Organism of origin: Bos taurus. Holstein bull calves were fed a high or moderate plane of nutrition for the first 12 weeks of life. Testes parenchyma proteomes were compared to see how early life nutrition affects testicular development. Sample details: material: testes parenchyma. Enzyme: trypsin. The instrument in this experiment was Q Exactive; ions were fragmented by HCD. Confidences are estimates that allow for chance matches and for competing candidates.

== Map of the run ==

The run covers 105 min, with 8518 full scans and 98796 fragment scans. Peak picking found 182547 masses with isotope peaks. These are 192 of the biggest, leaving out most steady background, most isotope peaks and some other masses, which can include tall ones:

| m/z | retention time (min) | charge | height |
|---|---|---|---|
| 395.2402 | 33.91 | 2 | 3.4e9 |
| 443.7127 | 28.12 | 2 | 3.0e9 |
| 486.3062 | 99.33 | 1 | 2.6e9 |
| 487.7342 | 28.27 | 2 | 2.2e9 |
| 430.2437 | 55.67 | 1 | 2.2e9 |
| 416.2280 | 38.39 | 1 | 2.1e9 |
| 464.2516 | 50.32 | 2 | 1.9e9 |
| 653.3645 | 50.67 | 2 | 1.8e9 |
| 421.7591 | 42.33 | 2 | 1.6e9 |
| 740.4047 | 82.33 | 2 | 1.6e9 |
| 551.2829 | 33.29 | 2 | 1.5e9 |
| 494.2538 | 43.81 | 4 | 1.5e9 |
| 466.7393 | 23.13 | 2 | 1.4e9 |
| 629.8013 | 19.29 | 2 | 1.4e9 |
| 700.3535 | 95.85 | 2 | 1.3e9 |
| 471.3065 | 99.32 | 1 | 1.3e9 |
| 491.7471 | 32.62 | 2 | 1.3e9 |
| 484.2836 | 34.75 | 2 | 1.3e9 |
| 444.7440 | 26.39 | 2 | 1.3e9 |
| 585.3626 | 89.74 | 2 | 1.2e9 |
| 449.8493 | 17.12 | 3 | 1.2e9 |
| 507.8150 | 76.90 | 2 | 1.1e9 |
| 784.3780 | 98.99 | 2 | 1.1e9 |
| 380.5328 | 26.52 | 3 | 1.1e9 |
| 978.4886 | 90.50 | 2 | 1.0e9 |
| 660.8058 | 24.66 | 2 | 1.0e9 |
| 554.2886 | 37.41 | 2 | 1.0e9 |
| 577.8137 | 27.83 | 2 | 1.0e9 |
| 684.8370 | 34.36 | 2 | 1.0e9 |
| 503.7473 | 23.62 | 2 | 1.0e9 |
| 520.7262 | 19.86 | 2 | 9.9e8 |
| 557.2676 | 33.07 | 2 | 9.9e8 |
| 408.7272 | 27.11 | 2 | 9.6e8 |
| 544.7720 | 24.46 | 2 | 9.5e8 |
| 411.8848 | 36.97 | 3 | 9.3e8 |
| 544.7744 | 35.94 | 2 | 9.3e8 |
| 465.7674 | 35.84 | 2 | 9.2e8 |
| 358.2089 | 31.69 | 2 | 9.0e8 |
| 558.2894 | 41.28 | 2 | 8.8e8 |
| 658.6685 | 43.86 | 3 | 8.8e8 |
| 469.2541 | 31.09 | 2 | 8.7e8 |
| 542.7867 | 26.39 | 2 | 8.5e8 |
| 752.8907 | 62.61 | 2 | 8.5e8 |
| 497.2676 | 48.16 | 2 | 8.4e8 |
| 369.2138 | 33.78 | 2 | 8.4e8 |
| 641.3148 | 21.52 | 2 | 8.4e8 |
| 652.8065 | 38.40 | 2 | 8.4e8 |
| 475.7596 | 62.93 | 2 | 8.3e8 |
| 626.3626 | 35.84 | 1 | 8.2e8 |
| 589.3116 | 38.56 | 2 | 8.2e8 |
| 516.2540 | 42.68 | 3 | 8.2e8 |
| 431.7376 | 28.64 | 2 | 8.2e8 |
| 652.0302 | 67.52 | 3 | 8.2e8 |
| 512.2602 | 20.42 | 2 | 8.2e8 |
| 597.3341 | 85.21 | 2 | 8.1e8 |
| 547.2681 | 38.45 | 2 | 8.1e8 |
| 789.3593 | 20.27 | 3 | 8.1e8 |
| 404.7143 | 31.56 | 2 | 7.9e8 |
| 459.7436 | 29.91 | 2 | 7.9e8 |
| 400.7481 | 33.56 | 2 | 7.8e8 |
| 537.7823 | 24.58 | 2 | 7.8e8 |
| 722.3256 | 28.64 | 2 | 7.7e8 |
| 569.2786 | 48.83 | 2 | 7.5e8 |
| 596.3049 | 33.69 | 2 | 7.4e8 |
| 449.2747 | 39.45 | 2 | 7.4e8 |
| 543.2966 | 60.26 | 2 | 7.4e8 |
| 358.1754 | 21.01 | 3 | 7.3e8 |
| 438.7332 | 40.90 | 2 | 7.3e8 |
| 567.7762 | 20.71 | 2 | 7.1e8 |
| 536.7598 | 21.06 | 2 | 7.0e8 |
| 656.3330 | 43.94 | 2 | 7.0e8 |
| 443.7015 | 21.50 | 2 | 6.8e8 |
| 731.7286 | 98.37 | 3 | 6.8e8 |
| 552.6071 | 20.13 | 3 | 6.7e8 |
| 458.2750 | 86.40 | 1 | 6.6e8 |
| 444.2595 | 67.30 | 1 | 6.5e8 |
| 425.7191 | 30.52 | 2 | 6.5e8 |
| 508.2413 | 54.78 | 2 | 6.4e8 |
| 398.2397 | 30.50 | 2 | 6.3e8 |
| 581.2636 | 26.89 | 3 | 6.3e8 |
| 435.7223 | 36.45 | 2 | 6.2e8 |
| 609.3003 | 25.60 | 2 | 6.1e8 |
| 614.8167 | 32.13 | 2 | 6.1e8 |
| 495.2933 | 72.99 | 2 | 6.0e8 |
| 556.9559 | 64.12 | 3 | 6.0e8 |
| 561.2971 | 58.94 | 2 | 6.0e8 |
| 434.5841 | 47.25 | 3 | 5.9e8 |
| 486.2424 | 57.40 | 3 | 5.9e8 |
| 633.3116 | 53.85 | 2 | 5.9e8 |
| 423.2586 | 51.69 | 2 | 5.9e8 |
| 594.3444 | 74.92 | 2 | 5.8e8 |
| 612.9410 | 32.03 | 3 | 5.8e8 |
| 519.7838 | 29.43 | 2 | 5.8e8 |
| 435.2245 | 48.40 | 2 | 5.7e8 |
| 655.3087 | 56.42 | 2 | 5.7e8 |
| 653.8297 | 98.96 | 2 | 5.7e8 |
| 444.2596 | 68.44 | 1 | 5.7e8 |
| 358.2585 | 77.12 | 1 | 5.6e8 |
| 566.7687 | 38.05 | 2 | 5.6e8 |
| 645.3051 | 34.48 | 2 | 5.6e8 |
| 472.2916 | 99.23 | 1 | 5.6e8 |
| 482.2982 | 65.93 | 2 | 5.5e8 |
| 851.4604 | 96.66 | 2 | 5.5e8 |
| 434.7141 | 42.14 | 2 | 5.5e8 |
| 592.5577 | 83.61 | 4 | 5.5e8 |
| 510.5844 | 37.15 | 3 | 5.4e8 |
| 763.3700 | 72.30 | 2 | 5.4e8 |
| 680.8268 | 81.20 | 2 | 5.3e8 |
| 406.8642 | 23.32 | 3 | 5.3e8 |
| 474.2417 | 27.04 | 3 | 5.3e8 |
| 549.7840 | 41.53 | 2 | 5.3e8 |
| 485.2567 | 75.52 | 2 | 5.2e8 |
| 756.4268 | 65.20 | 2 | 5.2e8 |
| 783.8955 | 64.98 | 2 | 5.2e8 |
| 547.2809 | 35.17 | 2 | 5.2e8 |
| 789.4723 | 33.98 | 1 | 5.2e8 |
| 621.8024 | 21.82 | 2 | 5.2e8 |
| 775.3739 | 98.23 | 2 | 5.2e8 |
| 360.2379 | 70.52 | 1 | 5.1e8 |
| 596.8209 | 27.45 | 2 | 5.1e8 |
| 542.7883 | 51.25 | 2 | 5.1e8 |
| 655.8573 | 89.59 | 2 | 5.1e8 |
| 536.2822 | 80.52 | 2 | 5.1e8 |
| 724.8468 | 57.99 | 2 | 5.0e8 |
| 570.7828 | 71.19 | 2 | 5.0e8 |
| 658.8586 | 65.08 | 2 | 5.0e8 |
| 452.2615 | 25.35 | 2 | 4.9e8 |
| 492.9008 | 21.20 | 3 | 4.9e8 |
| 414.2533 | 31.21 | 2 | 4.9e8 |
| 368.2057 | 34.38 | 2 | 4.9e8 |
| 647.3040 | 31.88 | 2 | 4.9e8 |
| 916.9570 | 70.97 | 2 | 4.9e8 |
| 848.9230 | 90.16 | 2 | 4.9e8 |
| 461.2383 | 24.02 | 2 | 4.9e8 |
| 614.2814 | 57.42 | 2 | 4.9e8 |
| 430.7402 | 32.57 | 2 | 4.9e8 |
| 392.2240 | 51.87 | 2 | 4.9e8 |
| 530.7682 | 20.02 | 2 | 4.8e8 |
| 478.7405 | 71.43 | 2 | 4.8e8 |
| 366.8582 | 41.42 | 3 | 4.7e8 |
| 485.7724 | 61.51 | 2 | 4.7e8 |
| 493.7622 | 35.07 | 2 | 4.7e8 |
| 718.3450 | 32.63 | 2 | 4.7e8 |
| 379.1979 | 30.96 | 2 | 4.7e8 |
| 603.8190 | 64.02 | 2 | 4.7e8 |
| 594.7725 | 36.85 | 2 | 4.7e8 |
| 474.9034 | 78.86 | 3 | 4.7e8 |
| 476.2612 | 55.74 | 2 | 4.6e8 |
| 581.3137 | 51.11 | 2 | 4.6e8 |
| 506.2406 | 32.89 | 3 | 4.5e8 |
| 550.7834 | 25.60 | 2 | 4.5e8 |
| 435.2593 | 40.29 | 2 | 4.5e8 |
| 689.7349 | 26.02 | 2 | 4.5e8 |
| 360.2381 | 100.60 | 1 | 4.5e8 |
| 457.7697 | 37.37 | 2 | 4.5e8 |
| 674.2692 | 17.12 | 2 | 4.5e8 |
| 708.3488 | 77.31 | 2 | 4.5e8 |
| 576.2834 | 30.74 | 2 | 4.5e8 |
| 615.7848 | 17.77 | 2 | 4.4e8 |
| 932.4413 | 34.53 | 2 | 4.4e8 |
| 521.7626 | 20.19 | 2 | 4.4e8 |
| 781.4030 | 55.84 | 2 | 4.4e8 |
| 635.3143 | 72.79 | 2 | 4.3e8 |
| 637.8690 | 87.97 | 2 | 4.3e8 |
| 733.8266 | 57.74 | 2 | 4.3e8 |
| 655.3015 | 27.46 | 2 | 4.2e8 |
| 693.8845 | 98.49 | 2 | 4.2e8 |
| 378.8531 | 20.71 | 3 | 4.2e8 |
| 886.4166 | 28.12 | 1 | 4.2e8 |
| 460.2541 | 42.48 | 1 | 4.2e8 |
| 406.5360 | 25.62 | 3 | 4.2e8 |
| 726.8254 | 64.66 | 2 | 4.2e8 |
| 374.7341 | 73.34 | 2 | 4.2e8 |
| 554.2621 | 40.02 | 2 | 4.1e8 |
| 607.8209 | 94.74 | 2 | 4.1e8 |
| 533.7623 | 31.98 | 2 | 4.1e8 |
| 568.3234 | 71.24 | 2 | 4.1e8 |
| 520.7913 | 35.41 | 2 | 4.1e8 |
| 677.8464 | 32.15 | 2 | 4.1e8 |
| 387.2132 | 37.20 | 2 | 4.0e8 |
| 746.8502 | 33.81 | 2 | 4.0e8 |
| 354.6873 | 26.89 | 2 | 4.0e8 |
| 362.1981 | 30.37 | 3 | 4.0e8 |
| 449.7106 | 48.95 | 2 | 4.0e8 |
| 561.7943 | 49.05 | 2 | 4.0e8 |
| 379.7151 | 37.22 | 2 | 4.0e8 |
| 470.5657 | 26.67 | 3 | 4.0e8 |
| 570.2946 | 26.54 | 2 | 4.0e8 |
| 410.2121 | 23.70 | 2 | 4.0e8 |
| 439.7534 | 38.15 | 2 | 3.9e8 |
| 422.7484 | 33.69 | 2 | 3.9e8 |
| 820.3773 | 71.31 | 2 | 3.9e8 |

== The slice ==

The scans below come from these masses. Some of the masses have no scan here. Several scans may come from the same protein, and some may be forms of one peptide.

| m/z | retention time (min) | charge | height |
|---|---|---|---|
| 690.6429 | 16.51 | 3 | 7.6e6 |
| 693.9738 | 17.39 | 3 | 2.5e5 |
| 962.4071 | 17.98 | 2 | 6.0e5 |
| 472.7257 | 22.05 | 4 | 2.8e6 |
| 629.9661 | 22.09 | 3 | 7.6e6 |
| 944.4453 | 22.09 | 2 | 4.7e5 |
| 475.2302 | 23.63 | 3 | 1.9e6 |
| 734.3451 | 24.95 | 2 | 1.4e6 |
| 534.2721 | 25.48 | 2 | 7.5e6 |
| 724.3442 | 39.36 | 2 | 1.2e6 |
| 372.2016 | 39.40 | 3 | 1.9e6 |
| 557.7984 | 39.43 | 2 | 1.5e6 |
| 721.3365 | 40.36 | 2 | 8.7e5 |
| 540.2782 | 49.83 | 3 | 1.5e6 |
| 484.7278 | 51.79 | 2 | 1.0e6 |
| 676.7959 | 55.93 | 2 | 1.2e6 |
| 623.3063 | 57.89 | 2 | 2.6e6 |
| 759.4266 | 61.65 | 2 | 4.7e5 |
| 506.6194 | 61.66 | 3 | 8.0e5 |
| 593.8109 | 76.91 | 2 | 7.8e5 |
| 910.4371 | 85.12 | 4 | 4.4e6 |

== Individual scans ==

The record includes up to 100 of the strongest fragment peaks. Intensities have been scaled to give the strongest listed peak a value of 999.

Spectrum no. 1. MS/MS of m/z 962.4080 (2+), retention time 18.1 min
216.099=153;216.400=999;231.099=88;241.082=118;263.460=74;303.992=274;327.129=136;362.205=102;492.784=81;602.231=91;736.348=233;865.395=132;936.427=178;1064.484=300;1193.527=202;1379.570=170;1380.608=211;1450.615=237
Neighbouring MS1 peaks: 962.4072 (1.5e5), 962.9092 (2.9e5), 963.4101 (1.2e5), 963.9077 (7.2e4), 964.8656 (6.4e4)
Assigned peaks:
| m/z | ion |
|---|---|
| 362.205 | y3 |
| 736.348 | y7 |
| 865.395 | y8 |
| 936.427 | y9 |
| 1064.484 | y11 |
| 1193.527 | y12 |
| 1379.570 | y14 |
| 1450.615 | y15 |
| 602.231 | b6 |
| 241.082 | b2-H2O |
| 231.099 | a2 |
| 216.099 | int SQ |
Peptide candidates:
1) EESQAGEEGAAEGTSETNK, 99%
From: Phosphoprotein membrane anchor with glycosphingolipid microdomains 1 (PAG1, F1MQC1)

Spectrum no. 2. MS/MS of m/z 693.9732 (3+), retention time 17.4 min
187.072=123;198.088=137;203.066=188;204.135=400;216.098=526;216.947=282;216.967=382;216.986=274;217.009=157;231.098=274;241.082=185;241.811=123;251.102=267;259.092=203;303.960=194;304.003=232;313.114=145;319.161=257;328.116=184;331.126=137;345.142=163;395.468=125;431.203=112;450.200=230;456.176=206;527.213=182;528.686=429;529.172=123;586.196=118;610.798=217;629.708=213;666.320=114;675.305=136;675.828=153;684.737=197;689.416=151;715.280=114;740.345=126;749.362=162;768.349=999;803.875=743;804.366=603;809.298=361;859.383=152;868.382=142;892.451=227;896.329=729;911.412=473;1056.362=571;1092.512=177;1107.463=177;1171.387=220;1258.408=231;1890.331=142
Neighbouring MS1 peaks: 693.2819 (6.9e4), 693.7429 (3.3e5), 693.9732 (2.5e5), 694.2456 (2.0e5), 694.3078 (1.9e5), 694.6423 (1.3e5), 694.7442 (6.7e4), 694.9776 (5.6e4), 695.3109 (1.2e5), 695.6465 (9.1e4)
Assigned peaks:
| m/z | ion |
|---|---|
| 892.451 | y8 |
| 1092.512 | y10 |
| 610.798 | y12 2+ |
| 675.305 | y13 2+ |
| 768.349 | y15 2+ |
| 803.875 | y16 2+ |
| 911.412 | y18 2+ |
| 259.092 | b2 |
| 666.320 | y13-H2O 2+ |
| 859.383 | y17-NH3 2+ |
| 241.082 | b2-H2O |
| 328.116 | b3-H2O |
| 456.176 | b4-H2O |
| 527.213 | b5-H2O |
| 231.098 | a2 |
| 345.142 | int ESQ |
Peptide candidates:
1) EESQAGEEGAAEGTSETNKR, 90%
From: Phosphoprotein membrane anchor with glycosphingolipid microdomains 1 (PAG1, F1MQC1)
Another precursor seems to contribute: GASDC(+57.02)SDDEMDGK/2 at m/z 693.74, with y2 204.135, b3 216.098, y3 319.161, b4 331.126, y4 450.200, y7 809.298, y8 896.329, y9 1056.362, y10 1171.387

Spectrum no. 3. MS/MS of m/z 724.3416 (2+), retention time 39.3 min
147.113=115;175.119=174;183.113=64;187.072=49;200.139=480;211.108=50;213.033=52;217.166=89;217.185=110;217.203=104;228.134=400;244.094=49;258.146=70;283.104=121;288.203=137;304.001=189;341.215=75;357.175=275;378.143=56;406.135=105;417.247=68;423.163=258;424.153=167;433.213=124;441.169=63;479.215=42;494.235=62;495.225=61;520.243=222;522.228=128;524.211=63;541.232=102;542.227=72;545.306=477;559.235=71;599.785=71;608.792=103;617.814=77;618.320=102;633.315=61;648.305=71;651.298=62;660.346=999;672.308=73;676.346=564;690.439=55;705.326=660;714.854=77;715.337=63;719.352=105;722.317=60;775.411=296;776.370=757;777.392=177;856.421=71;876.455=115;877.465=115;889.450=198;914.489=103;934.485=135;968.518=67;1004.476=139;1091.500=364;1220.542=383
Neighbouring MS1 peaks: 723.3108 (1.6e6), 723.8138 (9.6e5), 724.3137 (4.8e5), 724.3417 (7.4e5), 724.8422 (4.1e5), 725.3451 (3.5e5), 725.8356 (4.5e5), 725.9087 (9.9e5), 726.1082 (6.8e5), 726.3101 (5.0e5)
Assigned peaks:
| m/z | ion |
|---|---|
| 175.119 | y1 |
| 433.213 | y5 |
| 520.243 | y6 |
| 648.305 | y7 |
| 705.326 | y8 |
| 776.370 | y9 |
| 889.450 | y10 |
| 1004.476 | y11 |
| 1091.500 | y12 |
| 1220.542 | y13 |
| 228.134 | b2 |
| 357.175 | b3 |
| 559.235 | b5 |
| 672.308 | b6 |
| 494.235 | y11-NH3 2+ |
| 211.108 | b2-NH3 |
| 541.232 | b5-H2O |
| 200.139 | a2 |
| 715.337 | parent-H2O 2+ |
Peptide candidates:
1) NLESDIAGQSGGSGR, 99%
From: SH3 domain containing 19 (SH3D19, A0AAA9S1V3)

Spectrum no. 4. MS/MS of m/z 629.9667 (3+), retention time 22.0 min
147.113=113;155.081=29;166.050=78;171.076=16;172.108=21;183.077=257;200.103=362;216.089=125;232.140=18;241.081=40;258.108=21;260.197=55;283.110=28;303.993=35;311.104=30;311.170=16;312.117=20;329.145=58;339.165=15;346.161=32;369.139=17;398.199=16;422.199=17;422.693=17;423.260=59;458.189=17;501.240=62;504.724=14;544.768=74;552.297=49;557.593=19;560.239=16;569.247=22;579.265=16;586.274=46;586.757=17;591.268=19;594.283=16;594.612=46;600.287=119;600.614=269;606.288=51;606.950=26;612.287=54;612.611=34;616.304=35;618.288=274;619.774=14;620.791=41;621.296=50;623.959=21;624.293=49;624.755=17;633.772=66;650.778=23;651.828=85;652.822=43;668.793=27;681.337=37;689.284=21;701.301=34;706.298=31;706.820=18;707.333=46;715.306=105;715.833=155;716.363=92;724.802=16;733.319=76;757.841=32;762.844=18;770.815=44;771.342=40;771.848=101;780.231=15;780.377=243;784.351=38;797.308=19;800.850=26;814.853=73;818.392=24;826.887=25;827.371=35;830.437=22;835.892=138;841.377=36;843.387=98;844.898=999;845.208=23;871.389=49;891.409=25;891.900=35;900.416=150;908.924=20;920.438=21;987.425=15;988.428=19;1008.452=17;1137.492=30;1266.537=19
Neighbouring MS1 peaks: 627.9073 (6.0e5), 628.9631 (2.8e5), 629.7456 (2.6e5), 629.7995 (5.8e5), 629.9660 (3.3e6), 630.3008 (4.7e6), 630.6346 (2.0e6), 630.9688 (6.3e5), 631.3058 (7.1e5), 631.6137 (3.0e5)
Assigned peaks:
| m/z | ion |
|---|---|
| 147.113 | y1 |
| 260.197 | y2 |
| 423.260 | y3 |
| 552.297 | y4 |
| 681.337 | y5 |
| 818.392 | y6 |
| 616.304 | y9 2+ |
| 651.828 | y10 2+ |
| 780.377 | y12 2+ |
| 844.898 | y13 2+ |
| 908.924 | y14 2+ |
| 606.288 | y14 3+ |
| 200.103 | b2 |
| 329.145 | b3 |
| 458.189 | b4 |
| 668.793 | b11 2+ |
| 733.319 | b12 2+ |
| 814.853 | b13 2+ |
| 871.389 | b14 2+ |
| 707.333 | y11-NH3 2+ |
| 835.892 | y13-H2O 2+ |
| 900.416 | y14-NH3 2+ |
| 183.077 | b2-NH3 |
| 312.117 | b3-NH3 |
| 724.802 | b12-NH3 2+ |
| 172.108 | a2 |
| 623.959 | parent-H2O 3+ |
| 624.293 | parent-NH3 3+ |
| 258.108 | int QE |
Peptide candidates:
1) AQEEQAQREHEEYLK, 99%
From: DDRGK domain-containing protein 1 (DDRGK1, Q1LZB0)

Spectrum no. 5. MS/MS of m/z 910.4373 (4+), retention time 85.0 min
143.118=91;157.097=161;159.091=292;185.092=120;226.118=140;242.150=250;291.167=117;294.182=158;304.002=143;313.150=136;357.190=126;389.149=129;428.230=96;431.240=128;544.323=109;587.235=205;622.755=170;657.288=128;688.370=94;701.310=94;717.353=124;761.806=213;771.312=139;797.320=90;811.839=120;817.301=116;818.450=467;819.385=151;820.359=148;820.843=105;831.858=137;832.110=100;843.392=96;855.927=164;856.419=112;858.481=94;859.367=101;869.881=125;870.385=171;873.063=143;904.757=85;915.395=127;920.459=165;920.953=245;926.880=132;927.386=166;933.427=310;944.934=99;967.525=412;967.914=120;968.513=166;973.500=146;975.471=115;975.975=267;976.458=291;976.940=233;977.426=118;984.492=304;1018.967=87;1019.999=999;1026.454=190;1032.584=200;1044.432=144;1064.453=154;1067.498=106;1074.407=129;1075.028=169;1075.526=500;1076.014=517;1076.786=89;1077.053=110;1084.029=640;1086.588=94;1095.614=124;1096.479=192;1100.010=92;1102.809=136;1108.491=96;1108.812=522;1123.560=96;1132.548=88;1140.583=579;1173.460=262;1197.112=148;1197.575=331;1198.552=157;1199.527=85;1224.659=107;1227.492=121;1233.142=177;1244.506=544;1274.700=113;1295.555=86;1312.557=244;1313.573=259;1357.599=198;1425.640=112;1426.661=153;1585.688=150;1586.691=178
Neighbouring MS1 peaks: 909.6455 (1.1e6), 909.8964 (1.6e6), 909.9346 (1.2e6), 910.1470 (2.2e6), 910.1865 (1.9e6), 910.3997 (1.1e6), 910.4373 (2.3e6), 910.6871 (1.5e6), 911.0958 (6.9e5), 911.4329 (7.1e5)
Assigned peaks:
| m/z | ion |
|---|---|
| 291.167 | y3 |
| 967.525 | y9 |
| 1095.614 | y10 |
| 1224.659 | y11 |
| 855.927 | y15 2+ |
| 920.459 | y16 2+ |
| 984.492 | y17 2+ |
| 1019.999 | y18 2+ |
| 1084.029 | y19 2+ |
| 1140.583 | y20 2+ |
| 1197.112 | y21 2+ |
| 357.190 | b3 |
| 428.230 | b4 |
| 915.395 | b8 |
| 1044.432 | b9 |
| 1173.460 | b10 |
| 1244.506 | b11 |
| 1357.599 | b12 |
| 975.471 | y17-H2O 2+ |
| 975.975 | y17-NH3 2+ |
| 1075.028 | y19-H2O 2+ |
| 1075.526 | y19-NH3 2+ |
| 1227.492 | b11-NH3 |
| 143.118 | a2 |
| 159.091 | immonium W |
| 920.953 | y16 2+ isotope |
Peptide candidates:
1) VAWADENEEEAIIQAQEEEDIEKPVETHLSGK at M+2, 99%
From: DDRGK domain-containing protein 1 (DDRGK1, Q1LZB0)

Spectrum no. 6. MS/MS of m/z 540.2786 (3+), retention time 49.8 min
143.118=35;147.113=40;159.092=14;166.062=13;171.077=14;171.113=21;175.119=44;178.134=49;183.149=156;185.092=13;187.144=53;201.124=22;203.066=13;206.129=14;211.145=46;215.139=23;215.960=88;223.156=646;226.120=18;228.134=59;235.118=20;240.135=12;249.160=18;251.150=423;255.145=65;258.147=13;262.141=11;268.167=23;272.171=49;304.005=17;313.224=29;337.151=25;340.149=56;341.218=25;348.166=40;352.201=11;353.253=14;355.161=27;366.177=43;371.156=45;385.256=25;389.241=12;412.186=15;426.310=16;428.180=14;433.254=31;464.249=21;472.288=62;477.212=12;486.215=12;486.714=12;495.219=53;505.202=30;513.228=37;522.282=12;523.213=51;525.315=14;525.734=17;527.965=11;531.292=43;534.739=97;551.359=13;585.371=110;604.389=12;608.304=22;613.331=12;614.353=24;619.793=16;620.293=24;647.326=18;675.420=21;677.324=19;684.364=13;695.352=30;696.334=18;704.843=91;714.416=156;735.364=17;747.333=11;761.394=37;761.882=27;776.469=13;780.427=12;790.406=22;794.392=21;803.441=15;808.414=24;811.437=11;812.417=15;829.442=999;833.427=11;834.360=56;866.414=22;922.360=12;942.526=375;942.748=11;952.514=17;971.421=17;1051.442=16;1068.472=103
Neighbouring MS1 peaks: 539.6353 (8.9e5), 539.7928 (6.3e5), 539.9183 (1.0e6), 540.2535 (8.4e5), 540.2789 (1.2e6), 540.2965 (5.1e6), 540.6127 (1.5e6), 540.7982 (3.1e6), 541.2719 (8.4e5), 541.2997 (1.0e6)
Assigned peaks:
| m/z | ion |
|---|---|
| 147.113 | y1 |
| 262.141 | y2 |
| 747.333 | y6 |
| 834.360 | y7 |
| 971.421 | y8 |
| 486.215 | y8 2+ |
| 1068.472 | y9 |
| 534.739 | y9 2+ |
| 619.793 | y11 2+ |
| 704.843 | y13 2+ |
| 761.394 | y14 2+ |
| 211.145 | b2 |
| 268.167 | b3 |
| 551.359 | b6 |
| 477.212 | y8-H2O 2+ |
| 1051.442 | y9-NH3 |
| 525.734 | y9-H2O 2+ |
| 696.334 | y13-NH3 2+ |
| 183.149 | a2 |
| 486.714 | y8 2+ isotope |
| 620.293 | y11 2+ isotope |
Peptide candidates:
1) PLGIGLPHSENNQDK, 90%
From: YLP motif-containing protein 1 (YLPM1, E1BGC5)

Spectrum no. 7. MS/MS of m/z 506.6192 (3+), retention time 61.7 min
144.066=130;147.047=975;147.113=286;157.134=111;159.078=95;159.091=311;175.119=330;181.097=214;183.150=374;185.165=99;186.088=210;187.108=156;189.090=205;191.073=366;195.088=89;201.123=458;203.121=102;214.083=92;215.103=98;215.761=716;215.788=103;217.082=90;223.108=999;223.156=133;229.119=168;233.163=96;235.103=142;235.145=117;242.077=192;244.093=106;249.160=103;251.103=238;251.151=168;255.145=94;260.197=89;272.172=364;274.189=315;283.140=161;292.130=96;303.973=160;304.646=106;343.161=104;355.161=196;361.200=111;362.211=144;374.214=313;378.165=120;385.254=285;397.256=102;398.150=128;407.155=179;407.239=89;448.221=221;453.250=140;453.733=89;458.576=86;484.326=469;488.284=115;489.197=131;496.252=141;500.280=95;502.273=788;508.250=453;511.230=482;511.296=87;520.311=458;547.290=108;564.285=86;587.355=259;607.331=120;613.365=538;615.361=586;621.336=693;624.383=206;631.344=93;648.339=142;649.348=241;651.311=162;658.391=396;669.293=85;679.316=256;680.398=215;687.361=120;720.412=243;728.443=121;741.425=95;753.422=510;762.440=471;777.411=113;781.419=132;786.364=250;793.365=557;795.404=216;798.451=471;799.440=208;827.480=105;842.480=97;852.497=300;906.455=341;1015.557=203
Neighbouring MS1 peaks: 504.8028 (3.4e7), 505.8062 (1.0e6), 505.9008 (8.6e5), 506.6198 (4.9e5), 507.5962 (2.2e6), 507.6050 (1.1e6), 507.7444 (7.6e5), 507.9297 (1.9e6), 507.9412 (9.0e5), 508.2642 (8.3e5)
Assigned peaks:
| m/z | ion |
|---|---|
| 175.119 | y1 |
| 272.172 | y2 |
| 385.254 | y3 |
| 484.326 | y4 |
| 613.365 | y5 |
| 741.425 | y6 |
| 798.451 | y7 |
| 251.151 | b2 |
| 508.250 | b4 |
| 621.336 | b5 |
| 720.412 | b6 |
| 777.411 | b7 |
| 453.250 | b8 2+ |
| 255.145 | y2-NH3 |
| 362.211 | y6-H2O 2+ |
| 781.419 | y7-NH3 |
| 361.200 | b3-H2O |
| 223.156 | a2 |
Peptide candidates:
1) HLQELVGQEVLPR, 99%
From: Negative elongation factor complex member B (NELFB, G5E5S2)
Another precursor seems to contribute: HEMLPANLIQAQR/3 at m/z 507.61, with y3 374.214, b3 398.150, y4 502.273, b4 511.230, y5 615.361, y6 728.443, b7 793.365, y7 842.480, b8 906.455

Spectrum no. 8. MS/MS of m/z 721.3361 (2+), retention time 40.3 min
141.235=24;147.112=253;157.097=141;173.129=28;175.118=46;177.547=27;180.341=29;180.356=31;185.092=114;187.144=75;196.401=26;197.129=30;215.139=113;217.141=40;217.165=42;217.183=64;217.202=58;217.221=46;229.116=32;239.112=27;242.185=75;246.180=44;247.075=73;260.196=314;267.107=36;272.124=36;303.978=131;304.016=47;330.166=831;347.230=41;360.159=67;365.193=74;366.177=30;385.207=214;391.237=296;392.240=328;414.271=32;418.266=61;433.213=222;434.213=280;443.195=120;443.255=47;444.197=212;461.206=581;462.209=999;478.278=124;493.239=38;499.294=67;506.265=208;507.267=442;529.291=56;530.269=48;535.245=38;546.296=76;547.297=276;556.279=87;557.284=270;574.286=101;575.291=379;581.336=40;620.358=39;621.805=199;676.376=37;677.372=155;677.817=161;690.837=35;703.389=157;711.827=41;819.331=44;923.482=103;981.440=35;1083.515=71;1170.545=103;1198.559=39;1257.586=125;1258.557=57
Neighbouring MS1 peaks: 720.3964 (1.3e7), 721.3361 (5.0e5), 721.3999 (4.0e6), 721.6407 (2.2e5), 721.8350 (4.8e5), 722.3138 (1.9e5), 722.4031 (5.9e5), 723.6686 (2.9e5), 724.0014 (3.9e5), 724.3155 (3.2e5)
Assigned peaks:
| m/z | ion |
|---|---|
| 147.112 | y1 |
| 246.180 | y2 |
| 347.230 | y3 |
| 418.266 | y4 |
| 581.336 | y5 |
| 923.482 | y8 |
| 1083.515 | y9 |
| 1170.545 | y10 |
| 1257.586 | y11 |
| 677.817 | y12 2+ |
| 185.092 | b2 |
| 272.124 | b3 |
| 157.097 | a2 |
Peptide candidates:
1) SPSSC(+57.02)NDLYATVK, 90%
From: Phosphoprotein membrane anchor with glycosphingolipid microdomains 1 (PAG1, F1MQC1)

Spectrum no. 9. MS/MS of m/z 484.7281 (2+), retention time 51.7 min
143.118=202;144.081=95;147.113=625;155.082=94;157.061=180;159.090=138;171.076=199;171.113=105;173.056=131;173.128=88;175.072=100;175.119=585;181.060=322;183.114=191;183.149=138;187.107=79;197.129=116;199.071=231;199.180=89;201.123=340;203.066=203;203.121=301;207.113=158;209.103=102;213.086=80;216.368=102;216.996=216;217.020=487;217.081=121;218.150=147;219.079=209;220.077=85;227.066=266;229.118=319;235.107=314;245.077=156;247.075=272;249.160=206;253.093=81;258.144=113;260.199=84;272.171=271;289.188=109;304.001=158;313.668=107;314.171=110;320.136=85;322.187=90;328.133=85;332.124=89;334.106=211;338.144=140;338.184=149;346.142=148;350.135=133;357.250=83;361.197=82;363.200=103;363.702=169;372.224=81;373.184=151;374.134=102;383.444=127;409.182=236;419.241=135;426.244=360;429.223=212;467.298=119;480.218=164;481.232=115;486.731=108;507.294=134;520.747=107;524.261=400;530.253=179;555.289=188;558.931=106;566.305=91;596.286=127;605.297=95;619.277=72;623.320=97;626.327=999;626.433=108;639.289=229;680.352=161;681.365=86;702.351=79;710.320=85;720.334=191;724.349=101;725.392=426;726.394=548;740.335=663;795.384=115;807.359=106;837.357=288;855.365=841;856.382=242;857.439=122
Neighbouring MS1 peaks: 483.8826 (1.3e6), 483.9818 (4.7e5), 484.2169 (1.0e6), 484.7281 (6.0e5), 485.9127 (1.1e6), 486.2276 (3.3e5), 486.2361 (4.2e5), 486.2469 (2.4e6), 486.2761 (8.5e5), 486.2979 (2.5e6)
Assigned peaks:
| m/z | ion |
|---|---|
| 175.119 | y1 |
| 338.184 | y2 |
| 524.261 | y3 |
| 639.289 | y4 |
| 740.335 | y5 |
| 855.365 | y6 |
| 229.118 | b2 |
| 837.357 | y6-H2O |
| 201.123 | a2 |
| 159.090 | immonium W |
Peptide candidates:
1) IDTDWYR, 99%
From: SH3 domain containing 19 (SH3D19, A0AAA9S1V3)

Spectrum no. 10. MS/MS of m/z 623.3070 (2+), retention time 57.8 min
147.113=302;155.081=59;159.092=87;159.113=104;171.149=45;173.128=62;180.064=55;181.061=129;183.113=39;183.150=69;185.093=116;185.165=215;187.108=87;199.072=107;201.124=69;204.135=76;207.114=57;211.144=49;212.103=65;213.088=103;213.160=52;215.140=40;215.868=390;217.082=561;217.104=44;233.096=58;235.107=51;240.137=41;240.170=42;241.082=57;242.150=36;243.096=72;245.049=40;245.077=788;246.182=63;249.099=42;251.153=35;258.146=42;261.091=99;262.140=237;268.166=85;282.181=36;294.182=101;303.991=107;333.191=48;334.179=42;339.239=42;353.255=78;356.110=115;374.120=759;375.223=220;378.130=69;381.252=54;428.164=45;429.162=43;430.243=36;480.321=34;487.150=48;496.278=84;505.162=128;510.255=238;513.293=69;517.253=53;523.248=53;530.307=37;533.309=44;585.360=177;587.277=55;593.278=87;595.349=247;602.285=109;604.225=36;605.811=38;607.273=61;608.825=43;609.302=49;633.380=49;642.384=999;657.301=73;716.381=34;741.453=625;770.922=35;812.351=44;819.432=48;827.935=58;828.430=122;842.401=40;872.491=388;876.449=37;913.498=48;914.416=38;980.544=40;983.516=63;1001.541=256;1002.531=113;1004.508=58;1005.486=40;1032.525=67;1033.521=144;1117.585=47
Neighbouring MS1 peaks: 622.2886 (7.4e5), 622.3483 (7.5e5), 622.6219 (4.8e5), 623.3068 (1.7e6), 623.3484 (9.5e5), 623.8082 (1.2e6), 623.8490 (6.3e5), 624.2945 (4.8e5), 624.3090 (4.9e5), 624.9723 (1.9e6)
Assigned peaks:
| m/z | ion |
|---|---|
| 147.113 | y1 |
| 262.140 | y2 |
| 375.223 | y3 |
| 585.360 | y5 |
| 642.384 | y6 |
| 741.453 | y7 |
| 872.491 | y8 |
| 1001.541 | y9 |
| 245.077 | b2 |
| 374.120 | b3 |
| 505.162 | b4 |
| 604.225 | b5 |
| 983.516 | y9-H2O |
| 356.110 | b3-H2O |
| 487.150 | b4-H2O |
| 217.082 | a2 |
| 155.081 | int GP |
| 183.150 | int PI-CO |
| 211.144 | int PI |
| 233.096 | int EM-CO |
| 261.091 | int EM |
| 268.166 | int GPI |
| 381.252 | int GPII |
Peptide candidates:
1) DEEMVGPIIDK, 99%
From: Obg-like ATPase 1 (OLA1, Q2HJ33)
Another precursor seems to contribute: KLQEVDSLWK/2 at m/z 623.35, with y2 333.191, y4 533.309, y7 876.449, b8 913.498, y8 1004.508, y9 1117.585

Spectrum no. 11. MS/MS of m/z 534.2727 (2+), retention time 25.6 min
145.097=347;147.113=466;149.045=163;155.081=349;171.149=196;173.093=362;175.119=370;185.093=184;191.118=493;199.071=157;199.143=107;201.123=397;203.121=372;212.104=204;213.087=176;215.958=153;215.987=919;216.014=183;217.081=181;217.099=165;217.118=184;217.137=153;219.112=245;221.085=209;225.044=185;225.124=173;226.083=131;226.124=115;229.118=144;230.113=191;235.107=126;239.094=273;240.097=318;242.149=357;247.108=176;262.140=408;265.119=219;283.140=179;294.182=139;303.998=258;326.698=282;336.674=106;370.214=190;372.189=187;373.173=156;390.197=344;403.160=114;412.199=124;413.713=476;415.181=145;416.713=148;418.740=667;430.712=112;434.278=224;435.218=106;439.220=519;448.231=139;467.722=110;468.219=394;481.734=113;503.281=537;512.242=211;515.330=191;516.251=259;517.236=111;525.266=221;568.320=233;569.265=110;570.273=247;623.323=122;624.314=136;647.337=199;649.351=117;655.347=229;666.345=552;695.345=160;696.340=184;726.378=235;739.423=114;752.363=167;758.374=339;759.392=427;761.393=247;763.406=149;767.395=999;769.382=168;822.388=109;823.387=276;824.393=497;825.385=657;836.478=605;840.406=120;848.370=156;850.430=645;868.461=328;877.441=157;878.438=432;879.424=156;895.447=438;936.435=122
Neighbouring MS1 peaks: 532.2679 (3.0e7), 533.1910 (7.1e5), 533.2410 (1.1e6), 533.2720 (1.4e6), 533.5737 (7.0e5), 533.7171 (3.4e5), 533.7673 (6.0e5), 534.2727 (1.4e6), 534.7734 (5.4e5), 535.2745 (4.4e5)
Assigned peaks:
| m/z | ion |
|---|---|
| 147.113 | y1 |
| 262.140 | y2 |
| 390.197 | y3 |
| 503.281 | y4 |
| 666.345 | y5 |
| 767.395 | y6 |
| 895.447 | y7 |
| 448.231 | y7 2+ |
| 173.093 | b2 |
| 372.189 | y3-H2O |
| 373.173 | y3-NH3 |
| 877.441 | y7-H2O |
| 439.220 | y7-H2O 2+ |
| 155.081 | b2-H2O |
| 283.140 | b3-H2O |
| 145.097 | a2 |
| 525.266 | parent-H2O 2+ |
Peptide candidates:
1) ATQTYLQDK, 99%
From: YLP motif-containing protein 1 (YLPM1, E1BGC5)

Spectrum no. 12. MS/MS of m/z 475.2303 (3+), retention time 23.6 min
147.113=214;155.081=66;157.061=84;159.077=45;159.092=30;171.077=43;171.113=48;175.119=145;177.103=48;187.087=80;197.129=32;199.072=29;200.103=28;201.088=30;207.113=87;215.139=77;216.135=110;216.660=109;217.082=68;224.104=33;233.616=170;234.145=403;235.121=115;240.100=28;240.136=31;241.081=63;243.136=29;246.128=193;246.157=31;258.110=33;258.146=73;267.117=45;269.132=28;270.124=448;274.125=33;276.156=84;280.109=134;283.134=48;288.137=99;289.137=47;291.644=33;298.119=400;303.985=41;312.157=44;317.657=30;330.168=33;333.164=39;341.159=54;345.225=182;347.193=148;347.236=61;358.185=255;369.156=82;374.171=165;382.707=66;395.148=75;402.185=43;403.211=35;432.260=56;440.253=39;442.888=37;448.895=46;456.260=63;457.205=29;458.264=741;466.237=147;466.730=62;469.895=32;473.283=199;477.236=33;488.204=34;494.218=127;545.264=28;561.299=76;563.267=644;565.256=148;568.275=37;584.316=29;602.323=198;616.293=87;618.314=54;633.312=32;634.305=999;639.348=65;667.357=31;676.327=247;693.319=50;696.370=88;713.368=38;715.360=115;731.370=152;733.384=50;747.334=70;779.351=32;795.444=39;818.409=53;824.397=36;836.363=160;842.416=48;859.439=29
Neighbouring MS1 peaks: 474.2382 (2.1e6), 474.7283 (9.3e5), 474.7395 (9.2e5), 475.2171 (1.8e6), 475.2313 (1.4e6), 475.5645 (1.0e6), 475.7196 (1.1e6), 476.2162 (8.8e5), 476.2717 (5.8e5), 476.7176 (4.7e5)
Assigned peaks:
| m/z | ion |
|---|---|
| 175.119 | y1 |
| 345.225 | y3 |
| 473.283 | y4 |
| 602.323 | y5 |
| 731.370 | y6 |
| 859.439 | y7 |
| 235.121 | b2 |
| 395.148 | b3 |
| 494.218 | b4 |
| 565.256 | b5 |
| 283.134 | b5 2+ |
| 693.319 | b6 |
| 456.260 | y4-NH3 |
| 584.316 | y5-H2O |
| 713.368 | y6-H2O |
| 842.416 | y7-NH3 |
| 274.125 | b5-H2O 2+ |
Peptide candidates:
1) PHC(+57.02)VAQEEQGLR, 99%
From: Phosphoribosylformylglycinamidine synthase (PFAS, F1N4K1)

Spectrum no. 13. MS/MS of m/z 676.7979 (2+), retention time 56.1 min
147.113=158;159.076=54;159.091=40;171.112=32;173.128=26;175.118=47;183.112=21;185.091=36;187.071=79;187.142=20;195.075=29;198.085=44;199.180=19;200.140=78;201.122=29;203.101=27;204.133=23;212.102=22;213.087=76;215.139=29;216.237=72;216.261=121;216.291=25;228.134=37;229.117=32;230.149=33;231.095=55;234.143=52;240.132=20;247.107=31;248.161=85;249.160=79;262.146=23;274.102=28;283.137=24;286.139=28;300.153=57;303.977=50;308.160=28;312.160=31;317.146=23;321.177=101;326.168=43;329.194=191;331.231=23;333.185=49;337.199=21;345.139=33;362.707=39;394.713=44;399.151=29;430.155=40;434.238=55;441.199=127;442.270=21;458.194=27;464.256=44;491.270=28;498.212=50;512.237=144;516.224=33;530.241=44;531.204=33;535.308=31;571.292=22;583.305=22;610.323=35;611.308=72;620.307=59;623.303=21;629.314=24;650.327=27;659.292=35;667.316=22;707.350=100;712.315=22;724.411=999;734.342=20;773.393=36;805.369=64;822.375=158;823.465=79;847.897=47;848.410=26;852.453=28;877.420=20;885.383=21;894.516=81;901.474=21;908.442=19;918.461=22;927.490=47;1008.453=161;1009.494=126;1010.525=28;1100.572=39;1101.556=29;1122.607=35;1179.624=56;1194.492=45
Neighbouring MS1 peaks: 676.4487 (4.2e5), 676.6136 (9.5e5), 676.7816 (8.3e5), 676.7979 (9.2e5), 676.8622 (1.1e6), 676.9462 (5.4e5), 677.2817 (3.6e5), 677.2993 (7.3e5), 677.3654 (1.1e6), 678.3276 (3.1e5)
Assigned peaks:
| m/z | ion |
|---|---|
| 175.118 | y1 |
| 262.146 | y2 |
| 333.185 | y3 |
| 434.238 | y4 |
| 620.307 | y5 |
| 707.350 | y6 |
| 822.375 | y7 |
| 1008.453 | y8 |
| 159.076 | b2 |
| 345.139 | b4 |
| 198.085 | b3-H2O |
| 317.146 | a4 |
| 159.091 | immonium W |
Peptide candidates:
1) ASGEWDSWTASR, 90%
From: SH3 domain containing 19 (SH3D19, A0AAA9S1V3)
Another precursor seems to contribute: ETIDAVPNAIPGR/2 at m/z 676.86, with b2 231.095, y3 329.194, b5 530.241, b6 629.314, y7 724.411, y9 894.516

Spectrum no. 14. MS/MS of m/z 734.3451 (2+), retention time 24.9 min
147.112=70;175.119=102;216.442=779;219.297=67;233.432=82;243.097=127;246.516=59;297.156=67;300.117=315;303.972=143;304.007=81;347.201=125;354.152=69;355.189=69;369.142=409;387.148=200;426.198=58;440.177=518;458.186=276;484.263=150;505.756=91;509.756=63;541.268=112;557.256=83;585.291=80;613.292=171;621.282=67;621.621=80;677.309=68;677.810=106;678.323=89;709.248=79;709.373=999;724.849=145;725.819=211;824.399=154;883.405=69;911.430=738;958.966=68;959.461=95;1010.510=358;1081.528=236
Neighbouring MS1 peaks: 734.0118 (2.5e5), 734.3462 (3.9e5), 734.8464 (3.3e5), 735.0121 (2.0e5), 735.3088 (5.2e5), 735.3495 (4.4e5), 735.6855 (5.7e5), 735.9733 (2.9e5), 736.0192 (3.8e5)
Assigned peaks:
| m/z | ion |
|---|---|
| 175.119 | y1 |
| 347.201 | y3 |
| 484.263 | y4 |
| 709.373 | y6 |
| 824.399 | y7 |
| 911.430 | y8 |
| 1010.510 | y9 |
| 505.756 | y9 2+ |
| 1081.528 | y10 |
| 541.268 | y10 2+ |
| 613.292 | y12 2+ |
| 677.810 | y13 2+ |
| 243.097 | b2 |
| 300.117 | b3 |
| 387.148 | b4 |
| 458.186 | b5 |
| 557.256 | b6 |
| 369.142 | b4-H2O |
| 440.177 | b5-H2O |
| 725.819 | parent-NH3 2+ |
Peptide candidates:
1) (+42.01)-AEGSAVSDPQHATR, 99%
From: Gigaxonin (GAN, A6H7J3)

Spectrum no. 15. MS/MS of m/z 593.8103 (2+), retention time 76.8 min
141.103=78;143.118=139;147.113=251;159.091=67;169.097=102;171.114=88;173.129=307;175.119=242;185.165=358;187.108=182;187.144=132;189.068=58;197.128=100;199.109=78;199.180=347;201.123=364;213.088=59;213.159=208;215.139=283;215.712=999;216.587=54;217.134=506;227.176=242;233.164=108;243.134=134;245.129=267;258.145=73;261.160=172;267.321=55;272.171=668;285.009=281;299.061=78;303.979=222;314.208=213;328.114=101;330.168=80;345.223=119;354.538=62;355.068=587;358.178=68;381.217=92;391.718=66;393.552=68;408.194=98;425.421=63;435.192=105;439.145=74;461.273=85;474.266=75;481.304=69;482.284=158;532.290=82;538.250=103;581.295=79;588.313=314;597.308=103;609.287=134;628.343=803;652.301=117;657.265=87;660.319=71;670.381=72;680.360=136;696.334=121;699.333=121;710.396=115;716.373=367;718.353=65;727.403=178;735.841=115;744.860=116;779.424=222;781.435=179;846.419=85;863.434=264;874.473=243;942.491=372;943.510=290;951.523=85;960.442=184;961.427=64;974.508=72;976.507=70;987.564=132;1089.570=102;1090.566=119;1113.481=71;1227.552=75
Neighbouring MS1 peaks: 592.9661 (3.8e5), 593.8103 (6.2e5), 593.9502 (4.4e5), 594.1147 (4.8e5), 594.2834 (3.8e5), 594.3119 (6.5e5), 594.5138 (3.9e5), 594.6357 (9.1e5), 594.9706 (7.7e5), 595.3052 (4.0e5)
Assigned peaks:
| m/z | ion |
|---|---|
| 147.113 | y1 |
| 381.217 | y3 |
| 581.295 | y5 |
| 680.360 | y6 |
| 779.424 | y7 |
| 942.491 | y8 |
| 1089.570 | y9 |
| 245.129 | b2 |
| 408.194 | b3 |
| 588.313 | b5-H2O |
| 217.134 | a2 |
| 1090.566 | y9 isotope |
Peptide candidates:
1) PFYVVAESFK, 99%
From: Translation initiation factor eIF2B subunit alpha (EIF2B1, Q0IIF2)

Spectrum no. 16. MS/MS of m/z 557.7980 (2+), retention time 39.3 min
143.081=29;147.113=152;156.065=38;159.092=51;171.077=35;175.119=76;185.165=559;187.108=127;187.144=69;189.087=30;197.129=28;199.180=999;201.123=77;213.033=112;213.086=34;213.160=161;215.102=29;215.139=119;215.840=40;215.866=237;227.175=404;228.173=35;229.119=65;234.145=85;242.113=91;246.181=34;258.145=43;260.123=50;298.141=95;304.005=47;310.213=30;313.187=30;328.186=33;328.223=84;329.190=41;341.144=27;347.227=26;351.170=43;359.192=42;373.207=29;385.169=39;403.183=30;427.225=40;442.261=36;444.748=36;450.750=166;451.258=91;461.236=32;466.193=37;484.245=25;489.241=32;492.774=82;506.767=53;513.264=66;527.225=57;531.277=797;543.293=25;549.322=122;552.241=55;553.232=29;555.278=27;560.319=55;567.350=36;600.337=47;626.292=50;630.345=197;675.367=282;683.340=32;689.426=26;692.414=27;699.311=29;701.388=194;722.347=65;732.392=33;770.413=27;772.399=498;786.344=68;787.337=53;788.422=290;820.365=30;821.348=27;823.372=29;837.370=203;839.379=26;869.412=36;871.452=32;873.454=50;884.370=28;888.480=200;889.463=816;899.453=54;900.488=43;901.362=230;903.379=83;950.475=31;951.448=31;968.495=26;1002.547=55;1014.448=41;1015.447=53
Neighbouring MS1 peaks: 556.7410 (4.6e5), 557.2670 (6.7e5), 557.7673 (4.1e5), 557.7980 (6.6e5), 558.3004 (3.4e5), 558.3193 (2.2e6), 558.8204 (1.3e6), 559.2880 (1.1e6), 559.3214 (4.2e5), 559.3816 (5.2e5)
Assigned peaks:
| m/z | ion |
|---|---|
| 147.113 | y1 |
| 246.181 | y2 |
| 560.319 | y4 |
| 772.399 | y6 |
| 900.488 | y7 |
| 450.750 | y7 2+ |
| 215.102 | b2 |
| 555.278 | b5 |
| 683.340 | b6 |
| 869.412 | b7 |
| 543.293 | y4-NH3 |
| 950.475 | b8-H2O |
| 951.448 | b8-NH3 |
| 187.108 | a2 |
| 159.092 | immonium W |
Peptide candidates:
1) DVKPDQWVK, 90%
From: Aminopeptidase (NPEPPS, E1BP91)
Another precursor seems to contribute: VLDSFSNGM(+15.99)K/2 at m/z 557.27, with b2 213.160, b3 328.186, y3 351.170, y5 552.241, y6 699.311, y7 786.344

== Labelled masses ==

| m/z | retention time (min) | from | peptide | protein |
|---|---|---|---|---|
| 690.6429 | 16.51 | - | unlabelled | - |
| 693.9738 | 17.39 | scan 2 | EESQAGEEGAAEGTSETNKR | PAG1 |
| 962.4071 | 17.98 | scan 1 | EESQAGEEGAAEGTSETNK | PAG1 |
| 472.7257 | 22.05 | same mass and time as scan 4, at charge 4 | AQEEQAQREHEEYLK | DDRGK1 |
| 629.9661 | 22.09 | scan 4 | AQEEQAQREHEEYLK | DDRGK1 |
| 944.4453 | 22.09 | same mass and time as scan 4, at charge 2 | AQEEQAQREHEEYLK | DDRGK1 |
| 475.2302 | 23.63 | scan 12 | PHC(+57.02)VAQEEQGLR | PFAS |
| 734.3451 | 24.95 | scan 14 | (+42.01)-AEGSAVSDPQHATR | GAN |
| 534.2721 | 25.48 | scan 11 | ATQTYLQDK | YLPM1 |
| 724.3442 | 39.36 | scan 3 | NLESDIAGQSGGSGR | SH3D19 |
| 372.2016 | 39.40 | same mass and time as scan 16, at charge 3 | DVKPDQWVK | NPEPPS |
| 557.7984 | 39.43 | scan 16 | DVKPDQWVK | NPEPPS |
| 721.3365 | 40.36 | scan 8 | SPSSC(+57.02)NDLYATVK | PAG1 |
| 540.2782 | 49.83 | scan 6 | PLGIGLPHSENNQDK | YLPM1 |
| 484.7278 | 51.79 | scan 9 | IDTDWYR | SH3D19 |
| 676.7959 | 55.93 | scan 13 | ASGEWDSWTASR | SH3D19 |
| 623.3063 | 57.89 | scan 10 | DEEMVGPIIDK | OLA1 |
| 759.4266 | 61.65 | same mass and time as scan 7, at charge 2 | HLQELVGQEVLPR | NELFB |
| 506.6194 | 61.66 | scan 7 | HLQELVGQEVLPR | NELFB |
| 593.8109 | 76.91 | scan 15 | PFYVVAESFK | EIF2B1 |
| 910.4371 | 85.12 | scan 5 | VAWADENEEEAIIQAQEEEDIEKPVETHLSGK at M+2 | DDRGK1 |

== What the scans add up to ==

- Scans 1, 2 and 8: 3 peptides of Phosphoprotein membrane anchor with glycosphingolipid microdomains 1 (PAG1, F1MQC1). These scans cover residues 274-293 and 351-363 of its 434 residues.
- Scans 3, 9 and 13: 3 peptides of SH3 domain containing 19 (SH3D19, A0AAA9S1V3). These scans cover residues 338-349, 575-589 and 799-805 of its 1060 residues.
- Scans 4 and 5: 2 peptides of DDRGK domain-containing protein 1 (DDRGK1, Q1LZB0). These scans cover residues 84-115 and 176-190 of its 313 residues.
- Scans 6 and 11: 2 peptides of YLP motif-containing protein 1 (YLPM1, E1BGC5). These scans cover residues 492-500 and 984-998 of its 2145 residues.